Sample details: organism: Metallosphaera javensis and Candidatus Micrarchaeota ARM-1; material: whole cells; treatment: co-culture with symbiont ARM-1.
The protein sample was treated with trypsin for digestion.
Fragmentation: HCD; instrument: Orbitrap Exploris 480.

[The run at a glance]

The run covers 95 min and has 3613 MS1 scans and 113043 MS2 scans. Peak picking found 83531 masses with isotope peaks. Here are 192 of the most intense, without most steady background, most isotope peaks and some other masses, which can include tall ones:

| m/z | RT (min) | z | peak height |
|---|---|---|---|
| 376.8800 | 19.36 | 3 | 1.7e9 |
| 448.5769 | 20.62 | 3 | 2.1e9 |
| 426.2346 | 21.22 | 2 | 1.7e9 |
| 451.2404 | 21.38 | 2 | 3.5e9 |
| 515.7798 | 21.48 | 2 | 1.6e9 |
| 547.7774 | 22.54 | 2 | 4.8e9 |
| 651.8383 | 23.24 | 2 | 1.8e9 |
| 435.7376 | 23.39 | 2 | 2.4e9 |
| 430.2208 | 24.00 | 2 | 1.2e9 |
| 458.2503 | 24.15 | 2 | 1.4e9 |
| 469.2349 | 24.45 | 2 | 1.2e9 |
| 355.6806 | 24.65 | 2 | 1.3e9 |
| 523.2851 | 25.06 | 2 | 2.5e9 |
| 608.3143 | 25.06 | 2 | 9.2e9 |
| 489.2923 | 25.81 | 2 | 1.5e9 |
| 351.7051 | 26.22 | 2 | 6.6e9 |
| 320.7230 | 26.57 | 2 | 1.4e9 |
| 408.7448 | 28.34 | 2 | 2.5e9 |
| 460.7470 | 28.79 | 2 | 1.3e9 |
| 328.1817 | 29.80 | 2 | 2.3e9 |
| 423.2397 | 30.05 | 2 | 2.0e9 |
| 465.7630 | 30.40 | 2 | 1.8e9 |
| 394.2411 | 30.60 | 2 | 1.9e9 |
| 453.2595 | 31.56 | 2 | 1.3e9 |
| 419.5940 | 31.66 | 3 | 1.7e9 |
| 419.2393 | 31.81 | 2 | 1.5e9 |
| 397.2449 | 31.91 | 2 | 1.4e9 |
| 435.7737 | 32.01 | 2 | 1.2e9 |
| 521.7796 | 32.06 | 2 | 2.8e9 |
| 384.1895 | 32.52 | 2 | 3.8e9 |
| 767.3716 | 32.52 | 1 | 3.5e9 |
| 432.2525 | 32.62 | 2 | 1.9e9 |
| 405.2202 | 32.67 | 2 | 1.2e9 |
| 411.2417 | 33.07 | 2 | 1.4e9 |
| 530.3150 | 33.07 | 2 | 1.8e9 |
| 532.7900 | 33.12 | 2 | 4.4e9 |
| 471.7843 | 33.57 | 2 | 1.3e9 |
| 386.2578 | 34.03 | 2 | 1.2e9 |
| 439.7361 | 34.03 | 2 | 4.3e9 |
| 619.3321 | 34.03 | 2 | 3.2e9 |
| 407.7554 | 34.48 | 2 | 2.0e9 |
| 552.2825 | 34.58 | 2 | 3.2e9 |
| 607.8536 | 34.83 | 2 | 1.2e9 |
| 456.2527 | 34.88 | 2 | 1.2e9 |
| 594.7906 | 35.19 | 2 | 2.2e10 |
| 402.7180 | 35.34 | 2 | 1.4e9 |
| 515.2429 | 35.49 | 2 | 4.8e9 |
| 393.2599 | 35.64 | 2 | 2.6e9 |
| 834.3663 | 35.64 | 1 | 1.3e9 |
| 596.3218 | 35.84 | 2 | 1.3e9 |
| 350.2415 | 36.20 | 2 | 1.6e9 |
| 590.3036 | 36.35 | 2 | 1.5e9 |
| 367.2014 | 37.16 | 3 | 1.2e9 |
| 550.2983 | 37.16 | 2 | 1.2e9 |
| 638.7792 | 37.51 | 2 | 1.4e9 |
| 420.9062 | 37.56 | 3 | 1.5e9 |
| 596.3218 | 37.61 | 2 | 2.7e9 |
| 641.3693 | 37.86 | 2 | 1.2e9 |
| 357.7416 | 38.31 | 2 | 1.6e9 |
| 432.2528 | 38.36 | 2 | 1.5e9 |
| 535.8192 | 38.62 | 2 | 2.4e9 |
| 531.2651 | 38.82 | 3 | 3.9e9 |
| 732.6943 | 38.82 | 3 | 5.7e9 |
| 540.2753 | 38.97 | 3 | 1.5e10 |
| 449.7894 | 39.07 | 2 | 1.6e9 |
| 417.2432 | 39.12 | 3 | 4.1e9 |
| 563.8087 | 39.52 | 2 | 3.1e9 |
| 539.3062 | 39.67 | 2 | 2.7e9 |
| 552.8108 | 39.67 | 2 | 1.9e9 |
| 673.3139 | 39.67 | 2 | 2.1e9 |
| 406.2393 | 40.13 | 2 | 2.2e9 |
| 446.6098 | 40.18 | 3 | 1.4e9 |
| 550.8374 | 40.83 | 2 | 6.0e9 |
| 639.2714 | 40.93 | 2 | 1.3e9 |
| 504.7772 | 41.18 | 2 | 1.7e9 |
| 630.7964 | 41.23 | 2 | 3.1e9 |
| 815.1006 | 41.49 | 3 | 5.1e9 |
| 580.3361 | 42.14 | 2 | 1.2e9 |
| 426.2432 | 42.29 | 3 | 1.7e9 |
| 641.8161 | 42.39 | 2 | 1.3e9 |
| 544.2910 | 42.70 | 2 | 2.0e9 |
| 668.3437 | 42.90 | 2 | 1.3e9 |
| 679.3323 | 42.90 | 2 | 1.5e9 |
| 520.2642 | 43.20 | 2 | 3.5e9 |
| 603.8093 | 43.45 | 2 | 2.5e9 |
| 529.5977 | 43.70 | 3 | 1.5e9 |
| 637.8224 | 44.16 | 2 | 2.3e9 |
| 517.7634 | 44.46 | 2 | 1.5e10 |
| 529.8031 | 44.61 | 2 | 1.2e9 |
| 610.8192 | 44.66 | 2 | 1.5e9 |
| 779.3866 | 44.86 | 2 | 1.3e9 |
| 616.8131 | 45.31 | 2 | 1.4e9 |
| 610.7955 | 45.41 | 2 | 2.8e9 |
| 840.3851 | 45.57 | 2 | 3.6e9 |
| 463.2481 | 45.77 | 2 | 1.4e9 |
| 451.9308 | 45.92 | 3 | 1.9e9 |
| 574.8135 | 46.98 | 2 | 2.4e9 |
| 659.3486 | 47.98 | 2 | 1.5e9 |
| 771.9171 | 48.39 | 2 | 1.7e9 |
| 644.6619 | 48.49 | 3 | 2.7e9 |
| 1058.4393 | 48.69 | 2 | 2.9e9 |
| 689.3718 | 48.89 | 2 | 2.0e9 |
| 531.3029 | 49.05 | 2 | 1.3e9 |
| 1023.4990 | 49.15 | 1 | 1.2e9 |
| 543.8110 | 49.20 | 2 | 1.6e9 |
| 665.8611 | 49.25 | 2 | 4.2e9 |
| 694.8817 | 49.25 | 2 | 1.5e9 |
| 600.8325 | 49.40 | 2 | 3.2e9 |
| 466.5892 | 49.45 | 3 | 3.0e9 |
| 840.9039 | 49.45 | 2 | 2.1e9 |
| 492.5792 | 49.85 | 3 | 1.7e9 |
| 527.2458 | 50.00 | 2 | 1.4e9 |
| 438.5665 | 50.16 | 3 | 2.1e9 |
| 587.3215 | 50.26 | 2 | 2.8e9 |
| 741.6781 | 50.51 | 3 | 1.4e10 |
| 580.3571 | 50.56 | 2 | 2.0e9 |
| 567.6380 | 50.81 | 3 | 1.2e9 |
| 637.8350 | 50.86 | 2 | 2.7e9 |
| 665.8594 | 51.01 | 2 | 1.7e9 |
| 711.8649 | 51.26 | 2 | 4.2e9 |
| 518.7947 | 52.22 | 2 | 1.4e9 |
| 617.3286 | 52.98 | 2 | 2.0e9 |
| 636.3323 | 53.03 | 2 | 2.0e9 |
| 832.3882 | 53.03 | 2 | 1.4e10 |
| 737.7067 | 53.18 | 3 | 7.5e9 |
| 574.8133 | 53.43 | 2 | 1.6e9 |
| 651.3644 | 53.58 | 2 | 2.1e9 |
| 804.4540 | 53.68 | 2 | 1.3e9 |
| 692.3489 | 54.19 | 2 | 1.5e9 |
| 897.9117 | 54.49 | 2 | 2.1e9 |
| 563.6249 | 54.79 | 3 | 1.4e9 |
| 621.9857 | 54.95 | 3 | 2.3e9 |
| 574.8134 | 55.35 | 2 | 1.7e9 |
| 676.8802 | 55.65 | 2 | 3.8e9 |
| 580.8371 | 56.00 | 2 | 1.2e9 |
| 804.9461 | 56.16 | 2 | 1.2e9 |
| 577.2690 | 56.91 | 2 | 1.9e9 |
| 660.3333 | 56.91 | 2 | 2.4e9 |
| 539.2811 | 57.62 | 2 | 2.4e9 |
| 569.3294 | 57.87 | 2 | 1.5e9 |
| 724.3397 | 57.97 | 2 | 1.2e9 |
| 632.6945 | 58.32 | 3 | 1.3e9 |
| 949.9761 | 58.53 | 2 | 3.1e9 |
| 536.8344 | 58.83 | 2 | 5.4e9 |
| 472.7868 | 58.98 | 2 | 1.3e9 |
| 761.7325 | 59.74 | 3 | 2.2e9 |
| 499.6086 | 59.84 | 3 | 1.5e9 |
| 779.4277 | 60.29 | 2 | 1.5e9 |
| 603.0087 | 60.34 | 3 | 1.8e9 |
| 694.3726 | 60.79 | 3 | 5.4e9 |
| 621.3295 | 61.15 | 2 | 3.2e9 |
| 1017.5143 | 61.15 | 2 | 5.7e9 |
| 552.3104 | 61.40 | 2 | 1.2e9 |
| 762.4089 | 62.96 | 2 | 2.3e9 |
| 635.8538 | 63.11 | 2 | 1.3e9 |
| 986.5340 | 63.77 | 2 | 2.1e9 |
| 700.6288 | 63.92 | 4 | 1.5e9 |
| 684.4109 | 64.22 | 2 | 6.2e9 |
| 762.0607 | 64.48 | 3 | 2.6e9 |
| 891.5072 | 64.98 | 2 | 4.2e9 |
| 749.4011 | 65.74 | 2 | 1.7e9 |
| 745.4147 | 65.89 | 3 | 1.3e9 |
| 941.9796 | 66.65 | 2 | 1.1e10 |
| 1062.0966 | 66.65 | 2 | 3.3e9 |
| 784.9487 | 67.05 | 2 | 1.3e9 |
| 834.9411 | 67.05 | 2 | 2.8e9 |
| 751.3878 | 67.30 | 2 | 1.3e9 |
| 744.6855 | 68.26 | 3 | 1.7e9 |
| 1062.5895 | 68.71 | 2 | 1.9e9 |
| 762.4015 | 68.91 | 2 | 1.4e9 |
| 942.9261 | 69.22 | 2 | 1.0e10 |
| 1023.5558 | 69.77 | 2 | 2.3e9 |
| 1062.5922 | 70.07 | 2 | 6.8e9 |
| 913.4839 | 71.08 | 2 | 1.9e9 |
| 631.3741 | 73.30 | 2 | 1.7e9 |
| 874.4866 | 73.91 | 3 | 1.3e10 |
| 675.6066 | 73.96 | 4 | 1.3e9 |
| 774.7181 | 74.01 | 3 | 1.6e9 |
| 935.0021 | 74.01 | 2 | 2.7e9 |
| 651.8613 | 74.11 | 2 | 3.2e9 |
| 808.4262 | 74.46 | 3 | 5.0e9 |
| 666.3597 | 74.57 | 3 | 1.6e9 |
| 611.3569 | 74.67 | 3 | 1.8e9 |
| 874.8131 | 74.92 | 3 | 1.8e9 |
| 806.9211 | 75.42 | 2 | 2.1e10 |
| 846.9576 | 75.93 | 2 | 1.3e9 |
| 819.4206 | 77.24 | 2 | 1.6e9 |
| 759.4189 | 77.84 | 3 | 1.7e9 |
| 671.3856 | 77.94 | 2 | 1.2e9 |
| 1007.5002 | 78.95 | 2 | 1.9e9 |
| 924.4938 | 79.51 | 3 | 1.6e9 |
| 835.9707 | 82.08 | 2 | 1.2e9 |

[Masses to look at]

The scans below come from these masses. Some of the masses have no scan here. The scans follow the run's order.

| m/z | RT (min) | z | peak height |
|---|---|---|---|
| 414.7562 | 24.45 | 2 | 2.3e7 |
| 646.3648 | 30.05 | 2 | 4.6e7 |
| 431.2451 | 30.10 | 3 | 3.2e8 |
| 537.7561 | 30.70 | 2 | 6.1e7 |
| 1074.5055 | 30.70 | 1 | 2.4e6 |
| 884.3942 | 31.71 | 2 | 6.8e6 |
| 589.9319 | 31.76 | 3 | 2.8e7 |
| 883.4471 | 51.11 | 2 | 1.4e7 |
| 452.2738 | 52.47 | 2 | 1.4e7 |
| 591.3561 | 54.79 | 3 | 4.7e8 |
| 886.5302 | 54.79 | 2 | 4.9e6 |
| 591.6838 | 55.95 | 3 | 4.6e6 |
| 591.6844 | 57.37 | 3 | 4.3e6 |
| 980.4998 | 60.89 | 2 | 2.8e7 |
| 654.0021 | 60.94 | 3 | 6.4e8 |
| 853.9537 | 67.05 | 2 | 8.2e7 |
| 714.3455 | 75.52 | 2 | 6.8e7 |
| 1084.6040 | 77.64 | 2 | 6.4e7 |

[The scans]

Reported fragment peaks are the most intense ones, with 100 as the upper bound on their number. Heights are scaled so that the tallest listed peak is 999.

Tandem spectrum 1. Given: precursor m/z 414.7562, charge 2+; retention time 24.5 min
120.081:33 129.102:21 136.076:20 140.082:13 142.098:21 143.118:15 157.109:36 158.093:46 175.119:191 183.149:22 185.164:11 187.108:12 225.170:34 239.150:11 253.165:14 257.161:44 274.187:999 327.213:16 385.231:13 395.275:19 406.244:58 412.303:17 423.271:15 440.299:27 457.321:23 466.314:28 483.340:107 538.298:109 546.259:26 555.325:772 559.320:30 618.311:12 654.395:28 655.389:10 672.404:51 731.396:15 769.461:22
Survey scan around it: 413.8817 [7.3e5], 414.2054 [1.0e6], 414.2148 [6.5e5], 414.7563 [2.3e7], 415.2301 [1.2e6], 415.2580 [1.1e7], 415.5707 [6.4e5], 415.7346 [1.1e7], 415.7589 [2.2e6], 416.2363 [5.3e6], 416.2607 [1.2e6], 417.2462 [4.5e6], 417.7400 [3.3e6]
Labelled peaks: y1 +R at 175.119, y2 +V at 274.187, y5 +GID at 559.320, y6 +L at 672.404, b3 +RLG at 327.213, b4 +I at 440.299, b5 +D at 555.325, b6 +V at 654.395, y1-H2O at 157.109, y1-NH3 at 158.093, y2-NH3 at 257.161, b2-NH3 at 253.165, b4-NH3 at 423.271, b5-NH3 at 538.298, a4 at 412.303, precursor-NH3^2 at 406.244
Suggested sequence: RLGIDVR
Probability: 0.99

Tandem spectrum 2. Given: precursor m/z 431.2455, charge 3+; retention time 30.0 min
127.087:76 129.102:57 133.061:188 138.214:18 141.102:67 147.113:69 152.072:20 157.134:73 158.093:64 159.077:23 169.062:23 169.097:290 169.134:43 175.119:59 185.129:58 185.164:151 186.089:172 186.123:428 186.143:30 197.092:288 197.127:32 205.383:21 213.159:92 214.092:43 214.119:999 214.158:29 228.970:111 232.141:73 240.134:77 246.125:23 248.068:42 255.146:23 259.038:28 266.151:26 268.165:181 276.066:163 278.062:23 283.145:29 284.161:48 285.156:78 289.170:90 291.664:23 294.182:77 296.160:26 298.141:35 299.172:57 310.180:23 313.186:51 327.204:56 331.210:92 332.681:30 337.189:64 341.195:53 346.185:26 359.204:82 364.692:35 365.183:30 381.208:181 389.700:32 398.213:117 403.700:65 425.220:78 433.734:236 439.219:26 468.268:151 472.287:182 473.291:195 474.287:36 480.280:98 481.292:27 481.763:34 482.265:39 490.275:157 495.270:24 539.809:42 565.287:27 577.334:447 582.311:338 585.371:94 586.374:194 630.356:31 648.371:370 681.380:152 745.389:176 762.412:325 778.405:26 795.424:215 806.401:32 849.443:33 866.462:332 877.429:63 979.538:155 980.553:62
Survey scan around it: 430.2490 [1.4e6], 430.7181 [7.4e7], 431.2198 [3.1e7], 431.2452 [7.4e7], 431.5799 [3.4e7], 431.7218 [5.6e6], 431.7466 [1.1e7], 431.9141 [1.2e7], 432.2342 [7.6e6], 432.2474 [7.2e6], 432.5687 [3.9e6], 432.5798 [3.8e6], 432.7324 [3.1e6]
Labelled peaks: y1 +R at 175.119, y2 +G at 232.141, y3 +V at 331.210, y4 +H at 468.268, y5 +N at 582.311, y5^2 at 291.664, y6 +V at 681.380, y6^2 at 341.195, y7 +N at 795.424, y7^2 at 398.213, y8 +A at 866.462, y8^2 at 433.734, y9 +L at 979.538, y9^2 at 490.275, y10^2 +V at 539.809, b2 +VN at 214.119, b3 +V at 313.186, y1-NH3 at 158.093, y5-NH3 at 565.287, y5-NH3^2 at 283.145, y6-NH3^2 at 332.681, y7-NH3 at 778.405, y7-NH3^2 at 389.700, y8-NH3 at 849.443, y8-NH3^2 at 425.220, y9-NH3^2 at 481.763, b2-NH3 at 197.092, b3-NH3 at 296.160, b5-NH3 at 480.280, a2 at 186.123, internal LA-CO at 157.134, internal LA at 185.129, internal VL-CO at 185.164, internal AN at 186.089, internal VL at 213.159, internal ANV at 285.156, internal LAN at 299.172, internal NVL at 327.204, y9-NH3^2 13C at 482.265
Suggested sequence: VNVLANVNHVGR
Probability: 0.99

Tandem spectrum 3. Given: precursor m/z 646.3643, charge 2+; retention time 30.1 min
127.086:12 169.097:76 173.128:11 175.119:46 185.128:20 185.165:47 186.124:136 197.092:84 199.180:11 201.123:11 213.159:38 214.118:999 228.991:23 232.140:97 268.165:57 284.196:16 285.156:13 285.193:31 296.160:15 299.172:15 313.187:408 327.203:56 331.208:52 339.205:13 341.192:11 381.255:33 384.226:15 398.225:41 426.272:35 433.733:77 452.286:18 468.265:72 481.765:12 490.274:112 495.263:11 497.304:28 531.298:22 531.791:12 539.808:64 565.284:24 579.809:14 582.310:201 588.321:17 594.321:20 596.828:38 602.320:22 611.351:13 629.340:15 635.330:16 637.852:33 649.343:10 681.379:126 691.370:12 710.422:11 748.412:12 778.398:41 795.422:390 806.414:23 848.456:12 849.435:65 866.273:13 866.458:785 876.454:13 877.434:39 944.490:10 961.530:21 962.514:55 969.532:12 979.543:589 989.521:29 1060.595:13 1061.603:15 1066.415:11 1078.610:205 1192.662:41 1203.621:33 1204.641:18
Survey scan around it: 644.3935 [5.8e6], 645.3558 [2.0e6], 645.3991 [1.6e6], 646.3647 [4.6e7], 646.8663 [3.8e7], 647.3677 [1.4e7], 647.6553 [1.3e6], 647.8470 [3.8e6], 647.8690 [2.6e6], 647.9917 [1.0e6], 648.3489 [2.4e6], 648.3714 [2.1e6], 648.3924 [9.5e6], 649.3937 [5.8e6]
Same neutral mass as scan 2, at another charge and at about the same time. Shared peaks include scan 2's y6, y6^2, y7, y8, y8^2, y9, y9^2 and y10^2.
Labelled peaks: y1 +R at 175.119, y2 +G at 232.140, y3 +V at 331.208, y4 +H at 468.265, y5 +N at 582.310, y6 +V at 681.379, y6^2 at 341.192, y7 +N at 795.422, y8 +A at 866.458, y8^2 at 433.733, y9 +L at 979.543, y9^2 at 490.274, y10 +V at 1078.610, y10^2 at 539.808, y11 +N at 1192.662, y11^2 at 596.828, b2 +VN at 214.118, b3 +V at 313.187, b4 +L at 426.272, b5 +A at 497.304, b6 +N at 611.351, b7 +V at 710.422, b10 +NHV at 1060.595, y5-NH3 at 565.284, y7-NH3 at 778.398, y8-NH3 at 849.435, y9-NH3 at 962.514, y9-NH3^2 at 481.765, y10-NH3^2 at 531.298, y11-NH3^2 at 588.321, b2-NH3 at 197.092, b3-NH3 at 296.160, b6-NH3 at 594.321, b9-NH3 at 944.490, a2 at 186.124, a3 at 285.193, precursor-NH3^2 at 637.852, internal LA at 185.128, internal VL-CO at 185.165, internal VL at 213.159, internal VLA at 284.196, internal ANV at 285.156, internal LAN at 299.172, internal NVL at 327.203, b10 13C at 1061.603
Suggested sequence: VNVLANVNHVGR
Probability: 0.99

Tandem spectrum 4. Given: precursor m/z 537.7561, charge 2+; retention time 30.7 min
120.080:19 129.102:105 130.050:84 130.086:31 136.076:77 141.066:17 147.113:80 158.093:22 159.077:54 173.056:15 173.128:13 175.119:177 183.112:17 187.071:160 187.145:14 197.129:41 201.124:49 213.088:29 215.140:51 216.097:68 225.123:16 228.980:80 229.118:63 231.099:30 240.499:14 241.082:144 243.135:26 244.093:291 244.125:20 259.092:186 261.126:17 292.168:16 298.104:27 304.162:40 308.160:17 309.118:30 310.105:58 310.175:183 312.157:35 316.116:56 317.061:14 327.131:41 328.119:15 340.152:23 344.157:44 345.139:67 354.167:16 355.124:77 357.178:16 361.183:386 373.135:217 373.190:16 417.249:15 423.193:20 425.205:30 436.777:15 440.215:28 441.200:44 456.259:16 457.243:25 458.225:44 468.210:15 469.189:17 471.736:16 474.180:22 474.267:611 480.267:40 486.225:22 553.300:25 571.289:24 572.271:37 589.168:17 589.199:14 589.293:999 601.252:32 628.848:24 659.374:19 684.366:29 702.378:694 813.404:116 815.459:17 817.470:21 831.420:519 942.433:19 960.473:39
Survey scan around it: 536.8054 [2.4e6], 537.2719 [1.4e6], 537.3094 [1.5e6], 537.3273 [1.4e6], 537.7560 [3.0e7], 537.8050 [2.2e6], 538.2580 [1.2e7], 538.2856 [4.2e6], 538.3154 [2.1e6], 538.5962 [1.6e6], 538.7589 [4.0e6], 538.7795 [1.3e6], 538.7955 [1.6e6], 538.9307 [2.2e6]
Labelled peaks: y1 +R at 175.119, y2 +E at 304.162, y3 +G at 361.183, y4 +L at 474.267, y5 +D at 589.293, y6 +I at 702.378, y7 +E at 831.420, b3 +GGE at 244.093, b4 +E at 373.135, b6 +ID at 601.252, y1-NH3 at 158.093, y3-NH3 at 344.157, y4-H2O at 456.259, y4-NH3 at 457.243, y5-H2O at 571.289, y5-NH3 at 572.271, y6-H2O at 684.366, y7-H2O at 813.404, b4-H2O at 355.124, b5-H2O at 468.210, a3 at 216.097, a4 at 345.139, internal GE-CO at 159.077, internal GE at 187.071, internal ID-CO at 201.124, internal EI-CO at 215.140, internal EI-H2O at 225.123, internal ID at 229.118, internal EE-CO at 231.099, internal EE-H2O at 241.082, internal EI at 243.135, internal EE at 259.092, internal GEE-H2O at 298.104, internal GEE at 316.116
Suggested sequence: GGEEIDLGER
Probability: 0.99

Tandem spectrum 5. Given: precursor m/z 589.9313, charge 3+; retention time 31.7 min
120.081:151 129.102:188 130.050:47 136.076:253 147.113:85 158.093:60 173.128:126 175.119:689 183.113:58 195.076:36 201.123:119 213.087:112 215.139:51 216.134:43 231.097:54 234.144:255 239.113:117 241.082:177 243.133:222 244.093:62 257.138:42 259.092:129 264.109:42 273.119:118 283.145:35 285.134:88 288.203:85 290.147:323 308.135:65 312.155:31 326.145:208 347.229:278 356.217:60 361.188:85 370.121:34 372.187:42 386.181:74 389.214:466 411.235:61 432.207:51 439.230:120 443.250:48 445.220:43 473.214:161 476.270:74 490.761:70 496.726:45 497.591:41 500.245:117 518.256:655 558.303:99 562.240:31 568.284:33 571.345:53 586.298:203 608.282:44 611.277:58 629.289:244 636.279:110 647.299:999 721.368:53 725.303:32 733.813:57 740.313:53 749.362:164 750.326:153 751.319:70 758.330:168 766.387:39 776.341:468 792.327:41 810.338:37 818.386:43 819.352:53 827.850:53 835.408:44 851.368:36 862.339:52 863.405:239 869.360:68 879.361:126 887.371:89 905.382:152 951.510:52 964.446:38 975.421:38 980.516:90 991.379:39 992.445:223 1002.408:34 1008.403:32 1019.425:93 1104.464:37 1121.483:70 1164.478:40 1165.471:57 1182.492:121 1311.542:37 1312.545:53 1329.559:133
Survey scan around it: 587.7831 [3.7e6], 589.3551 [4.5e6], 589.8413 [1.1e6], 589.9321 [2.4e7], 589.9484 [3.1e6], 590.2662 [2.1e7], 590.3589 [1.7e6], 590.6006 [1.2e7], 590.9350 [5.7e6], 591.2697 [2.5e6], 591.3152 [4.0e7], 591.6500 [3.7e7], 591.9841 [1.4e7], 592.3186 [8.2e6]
Labelled peaks: y1 +R at 175.119, y2 +D at 290.147, y3 +V at 389.214, y4 +E at 518.256, y5 +E at 647.299, y6 +E at 776.341, y7 +E at 905.382, y8 +N at 1019.425, y9 +Y at 1182.492, y10 +F at 1329.559, y11^2 +H at 733.813, y13^2 +ST at 827.850, b2 +IS at 201.123, b4 +TH at 439.230, b5 +F at 586.298, b6 +Y at 749.362, b7 +N at 863.405, b7^2 at 432.207, b8 +E at 992.445, b8^2 at 496.726, b9 +E at 1121.483, y1-NH3 at 158.093, y2-NH3 at 273.119, y3-NH3 at 372.187, y4-H2O at 500.245, y5-H2O at 629.289, y6-H2O at 758.330, y7-H2O at 887.371, y8-NH3 at 1002.408, y9-H2O at 1164.478, y9-NH3 at 1165.471, y10-H2O at 1311.542, y11-NH3^2 at 725.303, b2-H2O at 183.113, b5-H2O at 568.284, b8-NH3 at 975.421, b9-NH3 at 1104.464, a2 at 173.128, a4 at 411.235, a5 at 558.303, a6 at 721.368, a7 at 835.408, a8 at 964.446, internal EE-CO at 231.097, internal TH at 239.113, internal EE-H2O at 241.082, internal NE at 244.093, internal HF-CO at 257.138, internal EE at 259.092, internal HF at 285.134, internal STH-H2O at 308.135, internal STH at 326.145, internal THF at 386.181, internal STHF at 473.214, internal HFYN at 562.240, Imm-F at 120.081, Imm-Y at 136.076, y10-H2O 13C at 1312.545
Suggested sequence: ISTHFYNEEEEVDR
Probability: 0.99

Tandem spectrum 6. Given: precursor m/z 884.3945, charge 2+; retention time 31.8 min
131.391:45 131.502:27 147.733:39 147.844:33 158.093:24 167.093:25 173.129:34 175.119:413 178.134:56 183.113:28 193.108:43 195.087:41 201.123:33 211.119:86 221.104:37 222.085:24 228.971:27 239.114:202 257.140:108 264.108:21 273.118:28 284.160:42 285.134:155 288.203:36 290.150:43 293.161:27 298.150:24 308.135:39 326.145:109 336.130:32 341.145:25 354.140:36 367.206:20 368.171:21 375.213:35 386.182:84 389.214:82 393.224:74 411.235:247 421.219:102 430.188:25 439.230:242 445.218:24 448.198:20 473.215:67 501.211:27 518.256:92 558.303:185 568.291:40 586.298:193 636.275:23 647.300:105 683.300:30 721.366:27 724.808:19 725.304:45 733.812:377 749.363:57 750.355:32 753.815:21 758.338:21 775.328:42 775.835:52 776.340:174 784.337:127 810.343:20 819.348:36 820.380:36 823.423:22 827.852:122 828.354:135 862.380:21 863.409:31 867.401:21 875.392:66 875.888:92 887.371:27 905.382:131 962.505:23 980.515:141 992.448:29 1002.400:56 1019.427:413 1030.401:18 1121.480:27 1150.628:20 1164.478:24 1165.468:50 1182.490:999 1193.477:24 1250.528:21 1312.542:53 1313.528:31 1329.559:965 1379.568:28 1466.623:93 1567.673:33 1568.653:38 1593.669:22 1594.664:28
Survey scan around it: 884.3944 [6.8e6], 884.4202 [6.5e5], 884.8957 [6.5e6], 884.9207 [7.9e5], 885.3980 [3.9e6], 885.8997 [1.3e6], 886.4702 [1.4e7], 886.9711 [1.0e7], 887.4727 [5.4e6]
The same neutral mass as scan 5, at another charge and at about the same time. The peaks in common include scan 5's y5, y6, y7, y8, y9, y10, y11^2 and y13^2.
Labelled peaks: y1 +R at 175.119, y3 +VD at 389.214, y4 +E at 518.256, y5 +E at 647.300, y6 +E at 776.340, y7 +E at 905.382, y8 +N at 1019.427, y9 +Y at 1182.490, y10 +F at 1329.559, y11 +H at 1466.623, y11^2 at 733.812, y12 +T at 1567.673, y12^2 at 784.337, y13^2 +S at 827.852, b2 +IS at 201.123, b4 +TH at 439.230, b5 +F at 586.298, b6 +Y at 749.363, b7 +N at 863.409, b8 +E at 992.448, b9 +E at 1121.480, b10 +E at 1250.528, b11 +E at 1379.568, b13 +VD at 1593.669, y1-NH3 at 158.093, y2-NH3 at 273.118, y6-H2O at 758.338, y7-H2O at 887.371, y8-NH3 at 1002.400, y8-H2O^2 at 501.211, y9-H2O at 1164.478, y9-NH3 at 1165.468, y10-NH3 at 1312.542, y11-H2O^2 at 724.808, y11-NH3^2 at 725.304, y12-H2O^2 at 775.328, b2-H2O at 183.113, b3-H2O at 284.160, b4-H2O at 421.219, b5-H2O at 568.291, a2 at 173.129, a4 at 411.235, a5 at 558.303, a6 at 721.366, precursor-H2O^2 at 875.392, precursor-NH3^2 at 875.888, internal TH-CO at 211.119, internal TH-H2O at 221.104, internal TH at 239.114, internal HF-CO at 257.140, internal HF at 285.134, internal STH-H2O at 308.135, internal STH at 326.145, internal THF-H2O at 368.171, internal THF at 386.182, internal HFY at 448.198, internal STHF at 473.215, y12-H2O^2 13C at 775.835, y13^2 13C at 828.354, b13 13C at 1594.664
Suggested sequence: ISTHFYNEEEEVDR
Probability: 0.99

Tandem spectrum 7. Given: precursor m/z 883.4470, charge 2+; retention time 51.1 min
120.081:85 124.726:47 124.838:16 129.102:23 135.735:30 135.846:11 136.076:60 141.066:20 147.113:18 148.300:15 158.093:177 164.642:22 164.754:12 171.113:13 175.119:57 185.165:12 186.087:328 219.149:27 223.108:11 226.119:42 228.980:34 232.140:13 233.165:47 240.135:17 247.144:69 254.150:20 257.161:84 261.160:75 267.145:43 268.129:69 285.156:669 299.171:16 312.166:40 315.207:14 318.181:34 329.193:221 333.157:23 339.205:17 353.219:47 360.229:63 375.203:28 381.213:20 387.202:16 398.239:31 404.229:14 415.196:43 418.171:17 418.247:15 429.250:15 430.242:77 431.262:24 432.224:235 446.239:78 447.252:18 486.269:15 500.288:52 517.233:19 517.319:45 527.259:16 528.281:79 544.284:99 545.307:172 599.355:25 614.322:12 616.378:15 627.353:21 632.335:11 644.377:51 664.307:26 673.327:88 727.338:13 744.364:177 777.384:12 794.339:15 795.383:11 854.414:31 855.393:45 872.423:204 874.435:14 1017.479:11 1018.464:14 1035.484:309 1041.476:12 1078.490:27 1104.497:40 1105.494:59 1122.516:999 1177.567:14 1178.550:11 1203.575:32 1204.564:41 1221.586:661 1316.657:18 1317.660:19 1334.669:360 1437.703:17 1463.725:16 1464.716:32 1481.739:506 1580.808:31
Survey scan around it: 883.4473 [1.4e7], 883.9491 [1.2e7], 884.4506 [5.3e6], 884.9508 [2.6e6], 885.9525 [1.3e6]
Labelled peaks: y1 +R at 175.119, y2 +G at 232.140, y3 +P at 329.193, y4 +T at 430.242, y5 +N at 544.284, y6 +E at 673.327, y7 +A at 744.364, y8 +Q at 872.423, y9 +Y at 1035.484, y10 +S at 1122.516, y11 +V at 1221.586, y12 +L at 1334.669, y13 +F at 1481.739, y14 +V at 1580.808, b2 +NA at 186.087, b3 +V at 285.156, b4 +F at 432.224, b5 +L at 545.307, b6 +V at 644.377, b13 at 1437.703, y3-NH3 at 312.166, y5-NH3 at 527.259, y7-NH3 at 727.338, y8-H2O at 854.414, y8-NH3 at 855.393, y9-H2O at 1017.479, y9-NH3 at 1018.464, y10-H2O at 1104.497, y10-NH3 at 1105.494, y11-H2O at 1203.575, y11-NH3 at 1204.564, y12-H2O at 1316.657, y13-H2O at 1463.725, y13-NH3 at 1464.716, b3-H2O at 267.145, b3-NH3 at 268.129, b4-NH3 at 415.196, b5-NH3 at 528.281, b6-NH3 at 627.353, a2 at 158.093, a3 at 257.161, a4 at 404.229, a6 at 616.378, precursor-H2O^2 at 874.435, internal AV at 171.113, internal VF-CO at 219.149, internal FL-CO at 233.165, internal VF at 247.144, internal FL at 261.160, internal AVF at 318.181, internal VFL at 360.229, internal AVFL at 431.262, Imm-F at 120.081, Imm-Y at 136.076, y12-H2O 13C at 1317.660
Suggested sequence: NAVFLVSYQAENTPGR
Probability: 0.99

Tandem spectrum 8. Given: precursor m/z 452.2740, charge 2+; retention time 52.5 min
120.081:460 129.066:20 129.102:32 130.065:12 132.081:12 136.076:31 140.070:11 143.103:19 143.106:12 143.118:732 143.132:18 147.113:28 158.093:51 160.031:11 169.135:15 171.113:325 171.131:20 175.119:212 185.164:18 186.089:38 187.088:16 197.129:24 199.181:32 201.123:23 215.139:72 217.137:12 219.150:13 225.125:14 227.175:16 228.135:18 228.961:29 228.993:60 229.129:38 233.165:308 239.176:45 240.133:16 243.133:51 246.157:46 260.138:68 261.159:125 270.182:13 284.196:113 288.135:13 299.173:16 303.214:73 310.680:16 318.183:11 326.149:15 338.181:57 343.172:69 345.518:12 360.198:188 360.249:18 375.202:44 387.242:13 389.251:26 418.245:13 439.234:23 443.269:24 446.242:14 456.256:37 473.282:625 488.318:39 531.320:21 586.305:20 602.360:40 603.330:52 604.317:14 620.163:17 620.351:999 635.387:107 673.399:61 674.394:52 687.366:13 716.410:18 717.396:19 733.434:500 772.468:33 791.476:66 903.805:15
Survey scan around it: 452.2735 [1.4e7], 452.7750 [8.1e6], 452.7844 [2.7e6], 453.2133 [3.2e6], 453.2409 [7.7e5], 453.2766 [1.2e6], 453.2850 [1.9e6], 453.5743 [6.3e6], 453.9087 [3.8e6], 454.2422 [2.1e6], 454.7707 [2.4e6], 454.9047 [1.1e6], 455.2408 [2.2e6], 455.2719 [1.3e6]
Labelled peaks: y1 +R at 175.119, y2 +A at 246.157, y3 +N at 360.198, y4 +L at 473.282, y5 +F at 620.351, y5^2 at 310.680, y6 +L at 733.434, b2 +GL at 171.113, b3 +L at 284.196, y1-NH3 at 158.093, y2-NH3 at 229.129, y3-NH3 at 343.172, y4-NH3 at 456.256, y5-NH3 at 603.330, y6-NH3 at 716.410, a2 at 143.118, precursor-H2O^2 at 443.269, internal NA at 186.089, internal LL-CO at 199.181, internal LL at 227.175, internal LN at 228.135, internal LF-CO at 233.165, internal LF at 261.159, internal LNA at 299.173, internal FLN at 375.202, internal FLNA at 446.242, Imm-F at 120.081
Suggested sequence: GLLFLNAR
Probability: 0.99

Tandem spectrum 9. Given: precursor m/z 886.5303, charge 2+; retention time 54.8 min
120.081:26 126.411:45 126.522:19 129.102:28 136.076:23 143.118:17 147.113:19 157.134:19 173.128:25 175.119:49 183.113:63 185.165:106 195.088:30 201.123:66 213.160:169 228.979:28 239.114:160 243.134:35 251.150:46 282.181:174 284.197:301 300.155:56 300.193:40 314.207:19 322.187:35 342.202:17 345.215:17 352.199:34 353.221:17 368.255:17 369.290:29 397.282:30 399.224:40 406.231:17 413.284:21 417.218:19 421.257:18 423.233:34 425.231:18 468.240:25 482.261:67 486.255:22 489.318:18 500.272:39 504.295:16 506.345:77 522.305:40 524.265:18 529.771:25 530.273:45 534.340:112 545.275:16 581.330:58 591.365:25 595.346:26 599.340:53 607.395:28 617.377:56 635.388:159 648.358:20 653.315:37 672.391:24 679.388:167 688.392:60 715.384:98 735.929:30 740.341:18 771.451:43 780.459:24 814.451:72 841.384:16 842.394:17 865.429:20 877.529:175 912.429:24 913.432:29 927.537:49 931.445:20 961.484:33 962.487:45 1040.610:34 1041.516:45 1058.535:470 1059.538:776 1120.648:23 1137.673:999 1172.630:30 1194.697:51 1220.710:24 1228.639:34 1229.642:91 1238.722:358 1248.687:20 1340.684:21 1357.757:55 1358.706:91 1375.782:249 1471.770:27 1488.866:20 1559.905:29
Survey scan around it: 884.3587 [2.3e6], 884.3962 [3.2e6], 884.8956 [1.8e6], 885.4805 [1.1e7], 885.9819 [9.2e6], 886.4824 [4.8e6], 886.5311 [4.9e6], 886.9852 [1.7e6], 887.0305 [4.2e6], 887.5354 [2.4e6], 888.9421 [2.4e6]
Labelled peaks: y1 +R at 175.119, y4 +GGQ at 417.218, y5 +Q at 545.275, y7 +GL at 715.384, y8 +V at 814.451, y9 +L at 927.537, y11 +PL at 1137.673, y12 +T at 1238.722, y13 +H at 1375.782, y13^2 at 688.392, y14 +I at 1488.866, y15 +A at 1559.905, y15^2 at 780.459, b2 +VI at 213.160, b3 +A at 284.197, b4 +I at 397.282, b5 +H at 534.340, b6 +T at 635.388, y11-NH3 at 1120.648, y12-H2O at 1220.710, y13-H2O^2 at 679.388, y14-H2O^2 at 735.929, y15-H2O^2 at 771.451, b6-H2O at 617.377, a2 at 185.165, a5 at 506.345, a6 at 607.395, precursor-H2O^2 at 877.529, internal HT at 239.114, internal IH at 251.150, internal AIH at 322.187, internal IHT at 352.199, internal AIHT at 423.233
Suggested sequence: VIAIHTPLLVGLQGGQR
Probability: 0.99

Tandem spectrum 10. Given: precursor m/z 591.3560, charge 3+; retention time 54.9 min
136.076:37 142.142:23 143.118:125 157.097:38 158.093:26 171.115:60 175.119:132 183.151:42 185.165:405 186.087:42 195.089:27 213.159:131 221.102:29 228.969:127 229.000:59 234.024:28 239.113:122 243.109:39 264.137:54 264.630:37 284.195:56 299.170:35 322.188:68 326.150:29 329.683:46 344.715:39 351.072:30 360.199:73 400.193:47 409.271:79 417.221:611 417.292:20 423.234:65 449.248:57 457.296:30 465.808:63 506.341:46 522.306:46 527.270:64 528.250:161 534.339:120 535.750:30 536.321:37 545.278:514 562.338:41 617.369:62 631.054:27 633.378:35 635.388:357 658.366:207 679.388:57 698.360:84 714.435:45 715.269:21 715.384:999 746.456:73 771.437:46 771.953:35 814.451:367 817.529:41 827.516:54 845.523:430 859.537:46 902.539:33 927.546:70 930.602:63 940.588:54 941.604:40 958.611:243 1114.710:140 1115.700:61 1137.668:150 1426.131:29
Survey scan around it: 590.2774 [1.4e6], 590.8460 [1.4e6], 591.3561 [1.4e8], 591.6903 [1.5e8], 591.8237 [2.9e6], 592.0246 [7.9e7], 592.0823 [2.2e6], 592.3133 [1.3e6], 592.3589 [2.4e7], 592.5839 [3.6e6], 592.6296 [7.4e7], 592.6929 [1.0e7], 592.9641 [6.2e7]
Same neutral mass as scan 9, in a different charge state and at about the same time. Shared peaks include scan 9's b6, y1, y4, y5, y7, y8, y9 and y11.
Labelled peaks: y1 +R at 175.119, y3 +GQ at 360.199, y4 +G at 417.221, y5 +Q at 545.278, y6 +L at 658.366, y6^2 at 329.683, y7 +G at 715.384, y8 +V at 814.451, y9 +L at 927.546, y11 +PL at 1137.668, b2 +VI at 213.159, b3 +A at 284.195, b5 +IH at 534.339, b6 +T at 635.388, b8 +PL at 845.523, b9 +L at 958.611, y1-NH3 at 158.093, y4-NH3 at 400.193, y5-NH3 at 528.250, y5-NH3^2 at 264.630, y7-NH3 at 698.360, y13-H2O^2 at 679.388, b6-H2O at 617.369, b7-H2O at 714.435, b8-H2O at 827.516, b9-H2O at 940.588, a2 at 185.165, a5 at 506.341, a8 at 817.529, internal VG at 157.097, internal QG at 186.087, internal HT-H2O at 221.102, internal HT at 239.113, internal QGG at 243.109, internal GLQ at 299.170, internal AIH at 322.188, internal AIHT at 423.234, internal IHTP at 449.248
Suggested sequence: VIAIHTPLLVGLQGGQR
Probability: 0.99

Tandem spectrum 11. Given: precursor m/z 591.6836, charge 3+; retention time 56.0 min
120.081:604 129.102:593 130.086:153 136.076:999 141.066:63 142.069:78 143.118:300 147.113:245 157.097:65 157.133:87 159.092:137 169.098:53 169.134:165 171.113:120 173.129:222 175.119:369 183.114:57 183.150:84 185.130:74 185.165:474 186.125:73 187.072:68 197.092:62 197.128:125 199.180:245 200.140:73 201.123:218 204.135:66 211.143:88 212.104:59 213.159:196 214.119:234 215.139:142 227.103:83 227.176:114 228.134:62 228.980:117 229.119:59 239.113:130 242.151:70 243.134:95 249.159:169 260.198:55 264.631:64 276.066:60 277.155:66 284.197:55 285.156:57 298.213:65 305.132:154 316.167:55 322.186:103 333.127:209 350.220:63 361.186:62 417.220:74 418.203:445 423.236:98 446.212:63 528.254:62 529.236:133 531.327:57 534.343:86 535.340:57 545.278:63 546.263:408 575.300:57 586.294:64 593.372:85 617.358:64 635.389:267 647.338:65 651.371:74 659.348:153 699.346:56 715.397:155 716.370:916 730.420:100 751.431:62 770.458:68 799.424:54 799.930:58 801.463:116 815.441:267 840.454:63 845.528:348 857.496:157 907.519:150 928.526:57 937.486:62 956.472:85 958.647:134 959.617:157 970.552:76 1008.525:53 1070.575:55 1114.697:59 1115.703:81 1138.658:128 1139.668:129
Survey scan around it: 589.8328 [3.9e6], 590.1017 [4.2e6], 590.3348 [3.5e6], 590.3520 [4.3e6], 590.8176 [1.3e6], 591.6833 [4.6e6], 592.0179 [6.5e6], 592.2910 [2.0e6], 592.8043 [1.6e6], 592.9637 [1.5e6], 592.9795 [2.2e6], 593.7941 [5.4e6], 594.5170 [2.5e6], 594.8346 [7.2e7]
Relative to scan 10, this peptide measures about 0.98 Da heavier. The peaks in common include scan 10's b2, b3, b5, b6, b8 and y1. Shifted by that mass: scan 10's y3 to 361.186, y4 to 418.203, y5 to 546.263, y6 to 659.348, y7 to 716.370.
Labelled peaks: y1 +R at 175.119, y3 +GQ[Deamidated] at 361.186, y4 +G at 418.203, y5 +Q at 546.263, y6 +L at 659.348, y7 +G at 716.370, y8 +V at 815.441, y9 +L at 928.526, y11 +PL at 1138.658, b2 +VI at 213.159, b3 +A at 284.197, b5 +IH at 534.343, b6 +T at 635.389, b8 +PL at 845.528, b11 +LVG at 1114.697, y5-NH3 at 529.236, y7-NH3 at 699.346, a2 at 185.165, internal IAI at 298.213, internal AIH at 322.186, internal AIHT at 423.236, b11 13C at 1115.703, y11 13C at 1139.668
Suggested sequence: VIAIHTPLLVGLQGGQ[Deamidated]R
Probability: 0.95

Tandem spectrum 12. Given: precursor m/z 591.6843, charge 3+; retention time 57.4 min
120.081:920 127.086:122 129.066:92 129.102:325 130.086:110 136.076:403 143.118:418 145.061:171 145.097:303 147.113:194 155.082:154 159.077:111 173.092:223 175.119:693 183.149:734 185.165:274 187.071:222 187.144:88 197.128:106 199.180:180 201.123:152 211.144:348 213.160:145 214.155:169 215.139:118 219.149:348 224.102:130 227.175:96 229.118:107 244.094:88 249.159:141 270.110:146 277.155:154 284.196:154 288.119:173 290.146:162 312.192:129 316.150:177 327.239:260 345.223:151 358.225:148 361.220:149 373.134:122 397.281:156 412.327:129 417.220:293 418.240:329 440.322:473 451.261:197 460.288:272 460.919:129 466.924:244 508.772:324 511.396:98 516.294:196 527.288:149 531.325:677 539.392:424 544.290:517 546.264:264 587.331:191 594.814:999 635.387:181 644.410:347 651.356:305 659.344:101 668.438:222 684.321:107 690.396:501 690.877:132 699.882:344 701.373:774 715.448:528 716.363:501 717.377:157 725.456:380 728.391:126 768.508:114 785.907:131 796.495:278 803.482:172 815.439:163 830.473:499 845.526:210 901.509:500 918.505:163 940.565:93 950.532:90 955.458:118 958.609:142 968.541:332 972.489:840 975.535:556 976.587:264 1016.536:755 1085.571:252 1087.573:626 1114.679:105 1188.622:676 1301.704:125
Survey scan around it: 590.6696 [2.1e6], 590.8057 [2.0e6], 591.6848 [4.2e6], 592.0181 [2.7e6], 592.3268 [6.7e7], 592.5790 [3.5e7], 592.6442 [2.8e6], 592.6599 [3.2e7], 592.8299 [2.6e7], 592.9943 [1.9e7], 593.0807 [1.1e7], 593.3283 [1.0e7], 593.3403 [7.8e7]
Same precursor as scan 11. A modification may sit on another residue here, which would move the fragments between the two sites. The peaks in common include that scan's b3, b6, b8, y1, y5, y6, y7 and y8.
Labelled peaks: y1 +R at 175.119, y4 +GGQ at 417.220, y5 +Q[Deamidated] at 546.264, y6 +L at 659.344, y7 +G at 716.363, y8 +V at 815.439, b2 +VI at 213.160, b3 +A at 284.196, b4 +I at 397.281, b6 +HT at 635.387, b8 +PL at 845.526, b9 +L at 958.609, a2 at 185.165
Suggested sequence: VIAIHTPLLVGLQ[Deamidated]GGQR
Probability: 0.85

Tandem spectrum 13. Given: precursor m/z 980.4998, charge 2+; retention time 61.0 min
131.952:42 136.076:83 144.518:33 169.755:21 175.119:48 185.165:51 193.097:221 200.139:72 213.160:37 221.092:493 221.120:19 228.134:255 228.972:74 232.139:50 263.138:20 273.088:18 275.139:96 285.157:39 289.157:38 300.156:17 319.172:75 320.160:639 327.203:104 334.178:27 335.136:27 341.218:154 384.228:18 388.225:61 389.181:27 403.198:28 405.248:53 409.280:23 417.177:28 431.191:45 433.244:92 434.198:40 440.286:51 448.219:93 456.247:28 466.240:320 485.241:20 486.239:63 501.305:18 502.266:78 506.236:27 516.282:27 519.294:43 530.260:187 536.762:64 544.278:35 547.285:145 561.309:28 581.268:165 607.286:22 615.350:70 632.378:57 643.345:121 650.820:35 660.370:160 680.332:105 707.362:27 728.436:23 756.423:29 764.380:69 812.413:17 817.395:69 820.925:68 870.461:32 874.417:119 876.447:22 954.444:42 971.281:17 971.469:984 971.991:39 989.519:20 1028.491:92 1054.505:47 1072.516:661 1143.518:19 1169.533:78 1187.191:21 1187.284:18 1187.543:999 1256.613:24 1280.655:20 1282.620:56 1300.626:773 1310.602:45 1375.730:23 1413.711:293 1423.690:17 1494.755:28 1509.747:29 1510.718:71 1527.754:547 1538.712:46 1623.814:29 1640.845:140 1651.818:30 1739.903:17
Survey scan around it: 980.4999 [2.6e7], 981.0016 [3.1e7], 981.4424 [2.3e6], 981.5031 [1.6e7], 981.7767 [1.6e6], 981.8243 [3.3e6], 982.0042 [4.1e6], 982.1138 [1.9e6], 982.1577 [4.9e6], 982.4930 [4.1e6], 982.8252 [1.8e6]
Labelled peaks: y1 +R at 175.119, y2 +G at 232.139, y3 +S at 319.172, y4 +F at 466.240, y5 +D at 581.268, y6 +V at 680.332, y7 +H at 817.395, y8 +G at 874.417, y9 +P at 971.469, y9^2 at 486.239, y10 +T at 1072.516, y10^2 at 536.762, y11 +D at 1187.543, y12 +I at 1300.626, y12^2 at 650.820, y13 +L at 1413.711, y13^2 at 707.362, y14 +N at 1527.754, y14^2 at 764.380, y15 +I at 1640.845, y15^2 at 820.925, y16 +V at 1739.903, y16^2 at 870.461, b2 +GY at 221.092, b3 +V at 320.160, b4 +I at 433.244, b5 +N at 547.285, b6 +L at 660.370, b9 +IDT at 989.519, b12 +PGH at 1280.655, b14 +VD at 1494.755, y9-NH3 at 954.444, y10-H2O at 1054.505, y11-H2O at 1169.533, y12-H2O at 1282.620, y14-H2O at 1509.747, y14-NH3 at 1510.718, b5-NH3 at 530.260, b6-NH3 at 643.345, b7-NH3 at 756.423, b15-H2O at 1623.814, b15-H2O^2 at 812.413, a2 at 193.097, a4 at 405.248, a5 at 519.294, a6 at 632.378, precursor-NH3^2 at 971.991, internal VI-CO at 185.165, internal IN-CO at 200.139, internal VI at 213.160, internal IN at 228.134, internal YV at 263.138, internal VIN at 327.203, internal INL at 341.218, internal VINL at 440.286, internal NLID at 456.247, internal PGHVD at 506.236, Imm-Y at 136.076
Suggested sequence: GYVINLIDTPGHVDFSGR
Probability: 0.99

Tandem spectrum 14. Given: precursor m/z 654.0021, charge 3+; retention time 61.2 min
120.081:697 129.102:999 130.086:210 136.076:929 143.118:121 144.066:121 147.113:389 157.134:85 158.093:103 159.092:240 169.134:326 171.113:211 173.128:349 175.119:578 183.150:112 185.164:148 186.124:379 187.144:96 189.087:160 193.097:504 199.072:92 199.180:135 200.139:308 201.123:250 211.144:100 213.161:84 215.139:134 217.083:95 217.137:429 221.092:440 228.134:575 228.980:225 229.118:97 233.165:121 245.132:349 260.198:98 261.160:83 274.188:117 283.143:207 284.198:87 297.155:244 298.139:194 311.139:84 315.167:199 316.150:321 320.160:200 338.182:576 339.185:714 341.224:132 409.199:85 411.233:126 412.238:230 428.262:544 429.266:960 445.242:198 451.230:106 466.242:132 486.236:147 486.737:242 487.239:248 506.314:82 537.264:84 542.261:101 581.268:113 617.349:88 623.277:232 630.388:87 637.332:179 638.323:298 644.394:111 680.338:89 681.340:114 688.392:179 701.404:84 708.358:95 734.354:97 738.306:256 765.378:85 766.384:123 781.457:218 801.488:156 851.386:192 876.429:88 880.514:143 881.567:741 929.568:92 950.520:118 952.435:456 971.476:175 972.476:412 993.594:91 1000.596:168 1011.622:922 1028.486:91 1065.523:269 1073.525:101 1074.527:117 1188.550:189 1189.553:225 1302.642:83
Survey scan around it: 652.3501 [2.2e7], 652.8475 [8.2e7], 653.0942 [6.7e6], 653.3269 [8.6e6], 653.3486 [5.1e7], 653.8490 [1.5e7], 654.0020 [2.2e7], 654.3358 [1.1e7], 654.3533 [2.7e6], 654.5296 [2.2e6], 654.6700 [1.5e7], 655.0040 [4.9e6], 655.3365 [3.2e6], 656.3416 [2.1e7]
Same neutral mass as scan 13, at another charge and at about the same time. Shared peaks include that scan's b2, b3, y1, y4, y5, y6, y9 and y9^2.
Labelled peaks: y1 +R at 175.119, y4 +FSG at 466.242, y5 +D at 581.268, y6 +V at 680.338, y7^2 +H at 409.199, y9 +PG at 971.476, y9^2 at 486.236, b2 +GY at 221.092, b3 +V at 320.160, y1-NH3 at 158.093, a2 at 193.097, Imm-F at 120.081, Imm-Y at 136.076
Suggested sequence: GYVINLIDTPGHVDFSGR
Probability: 0.90

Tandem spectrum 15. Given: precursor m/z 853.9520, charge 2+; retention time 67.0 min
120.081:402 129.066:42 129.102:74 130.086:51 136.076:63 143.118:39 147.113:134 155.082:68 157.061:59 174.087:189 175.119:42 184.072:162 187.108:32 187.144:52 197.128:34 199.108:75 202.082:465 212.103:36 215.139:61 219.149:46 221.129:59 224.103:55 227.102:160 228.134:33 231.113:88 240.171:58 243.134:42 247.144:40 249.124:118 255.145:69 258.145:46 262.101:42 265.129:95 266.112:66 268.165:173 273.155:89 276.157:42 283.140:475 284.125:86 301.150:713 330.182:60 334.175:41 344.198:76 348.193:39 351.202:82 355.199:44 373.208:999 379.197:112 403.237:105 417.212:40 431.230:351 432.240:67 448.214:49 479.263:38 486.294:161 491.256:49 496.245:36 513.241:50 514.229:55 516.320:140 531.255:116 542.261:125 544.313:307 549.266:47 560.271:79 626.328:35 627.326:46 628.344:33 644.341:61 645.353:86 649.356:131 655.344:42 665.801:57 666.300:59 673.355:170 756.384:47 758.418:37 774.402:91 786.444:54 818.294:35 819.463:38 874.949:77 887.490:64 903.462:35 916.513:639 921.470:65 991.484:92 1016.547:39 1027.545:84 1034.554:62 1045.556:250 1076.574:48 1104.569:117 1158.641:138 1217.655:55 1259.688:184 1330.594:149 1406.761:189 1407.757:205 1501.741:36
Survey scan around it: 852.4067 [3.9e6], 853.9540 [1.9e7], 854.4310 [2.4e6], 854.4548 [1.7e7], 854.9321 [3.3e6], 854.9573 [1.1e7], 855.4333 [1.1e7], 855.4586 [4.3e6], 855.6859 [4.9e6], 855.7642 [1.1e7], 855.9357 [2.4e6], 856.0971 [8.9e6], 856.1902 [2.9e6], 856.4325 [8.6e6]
Labelled peaks: y1 +K at 147.113, y2 +E at 276.157, y3 +P at 373.208, y4 +I at 486.294, y5 +Y at 649.356, y7 +GI at 819.463, y8 +P at 916.513, y9 +E at 1045.556, y10 +I at 1158.641, y11 +T at 1259.688, y12 +F at 1406.761, b2 +NS at 202.082, b3 +V at 301.150, b5 +FT at 549.266, y1-H2O at 129.102, y1-NH3 at 130.086, y2-H2O at 258.145, y3-H2O at 355.199, y9-H2O at 1027.545, b2-H2O at 184.072, b3-H2O at 283.140, b3-NH3 at 284.125, b5-H2O at 531.255, b6-H2O at 644.341, a2 at 174.087, a3 at 273.155, internal PG at 155.082, internal SV at 187.108, internal TI-CO at 187.144, internal TI-H2O at 197.128, internal EP-CO at 199.108, internal TI at 215.139, internal VF-CO at 219.149, internal FT-CO at 221.129, internal EP at 227.102, internal FT-H2O at 231.113, internal IE at 243.134, internal VF at 247.144, internal FT at 249.124, internal PGI at 268.165, internal VFT-H2O at 330.182, internal SVF at 334.175, internal VFT at 348.193, internal PGIY at 431.230, internal PGIYI at 544.313, Imm-F at 120.081, Imm-Y at 136.076, y12 13C at 1407.757
Suggested sequence: NSVFTIEPGIYIPEK
Probability: 0.99

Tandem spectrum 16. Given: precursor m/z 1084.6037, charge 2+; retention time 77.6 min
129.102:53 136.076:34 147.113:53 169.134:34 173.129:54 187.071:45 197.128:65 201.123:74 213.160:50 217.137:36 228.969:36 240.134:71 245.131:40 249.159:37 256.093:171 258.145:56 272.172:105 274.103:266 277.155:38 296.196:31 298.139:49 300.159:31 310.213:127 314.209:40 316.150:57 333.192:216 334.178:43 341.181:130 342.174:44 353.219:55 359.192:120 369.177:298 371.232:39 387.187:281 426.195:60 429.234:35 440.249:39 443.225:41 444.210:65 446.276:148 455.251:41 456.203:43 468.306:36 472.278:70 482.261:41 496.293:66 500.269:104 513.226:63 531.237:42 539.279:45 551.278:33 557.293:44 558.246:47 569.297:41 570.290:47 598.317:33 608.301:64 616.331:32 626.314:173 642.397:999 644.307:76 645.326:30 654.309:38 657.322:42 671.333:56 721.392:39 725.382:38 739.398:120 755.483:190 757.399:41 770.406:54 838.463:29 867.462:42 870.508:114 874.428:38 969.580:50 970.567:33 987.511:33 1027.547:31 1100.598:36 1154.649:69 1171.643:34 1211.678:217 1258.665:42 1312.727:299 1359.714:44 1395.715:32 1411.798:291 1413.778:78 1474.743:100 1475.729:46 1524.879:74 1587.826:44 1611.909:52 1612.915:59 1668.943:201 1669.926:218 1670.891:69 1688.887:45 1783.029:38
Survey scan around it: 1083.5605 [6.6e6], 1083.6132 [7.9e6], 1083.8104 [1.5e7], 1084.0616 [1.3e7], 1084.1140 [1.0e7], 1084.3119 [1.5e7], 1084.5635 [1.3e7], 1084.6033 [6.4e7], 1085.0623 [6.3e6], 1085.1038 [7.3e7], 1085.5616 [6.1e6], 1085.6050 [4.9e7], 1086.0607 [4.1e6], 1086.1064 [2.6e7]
Labelled peaks: y1 +K at 147.113, y2 +W at 333.192, y3 +L at 446.276, y5 +PV at 642.397, y6 +I at 755.483, y7 +D at 870.508, y8 +V at 969.580, y10 +AN at 1154.649, y11 +G at 1211.678, y12 +T at 1312.727, y13 +V at 1411.798, y14 +I at 1524.879, y15 +S at 1611.909, y16 +G at 1668.943, b2 +AD at 187.071, b3 +S at 274.103, b4 +L at 387.187, b5 +I at 500.269, b6 +G at 557.293, y1-H2O at 129.102, b3-H2O at 256.093, b4-H2O at 369.177, b5-H2O at 482.261, b6-H2O at 539.279, b7-H2O at 626.314, b8-H2O at 739.398, b9-H2O at 838.463, b15-H2O at 1395.715, a4 at 359.192, a5 at 472.278, internal PV-CO at 169.134, internal SL-CO at 173.129, internal PV at 197.128, internal SL at 201.123, internal IV at 213.160, internal IGS-H2O at 240.134, internal IGS at 258.145, internal SLI-H2O at 296.196, internal DSL-H2O at 298.139, internal IPV at 310.213, internal SLI at 314.209, internal DSL at 316.150, internal SLIG at 371.232, internal DSLI at 429.234, internal PVLW at 496.293, y15 13C at 1612.915
Suggested sequence: ADSLIGSIVTGANVDIPVLWK
Probability: 0.99
Another precursor seems to contribute: YLGFTIDTSALLQEAEEIR (2+, m/z 1085.06): b2 at 277.155, b3 at 334.178, y7 at 874.428, y8 at 987.511, y9 at 1100.598, y11 at 1258.665, y12 at 1359.714, y13 at 1474.743, y14 at 1587.826

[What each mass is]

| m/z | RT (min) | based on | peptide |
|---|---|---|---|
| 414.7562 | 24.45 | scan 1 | RLGIDVR |
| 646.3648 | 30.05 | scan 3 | VNVLANVNHVGR |
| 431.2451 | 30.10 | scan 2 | VNVLANVNHVGR |
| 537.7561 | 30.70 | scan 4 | GGEEIDLGER |
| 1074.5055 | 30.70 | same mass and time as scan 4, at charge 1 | GGEEIDLGER |
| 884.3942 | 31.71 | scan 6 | ISTHFYNEEEEVDR |
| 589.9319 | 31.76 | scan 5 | ISTHFYNEEEEVDR |
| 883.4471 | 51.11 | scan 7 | NAVFLVSYQAENTPGR |
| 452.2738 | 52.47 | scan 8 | GLLFLNAR |
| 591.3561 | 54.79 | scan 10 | VIAIHTPLLVGLQGGQR |
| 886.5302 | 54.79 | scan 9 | VIAIHTPLLVGLQGGQR |
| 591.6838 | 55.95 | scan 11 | VIAIHTPLLVGLQGGQ[Deamidated]R |
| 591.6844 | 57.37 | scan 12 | VIAIHTPLLVGLQ[Deamidated]GGQR |
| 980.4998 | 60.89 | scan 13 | GYVINLIDTPGHVDFSGR |
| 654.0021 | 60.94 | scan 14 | GYVINLIDTPGHVDFSGR |
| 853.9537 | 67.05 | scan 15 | NSVFTIEPGIYIPEK |
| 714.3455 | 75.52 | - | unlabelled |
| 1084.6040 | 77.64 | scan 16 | ADSLIGSIVTGANVDIPVLWK |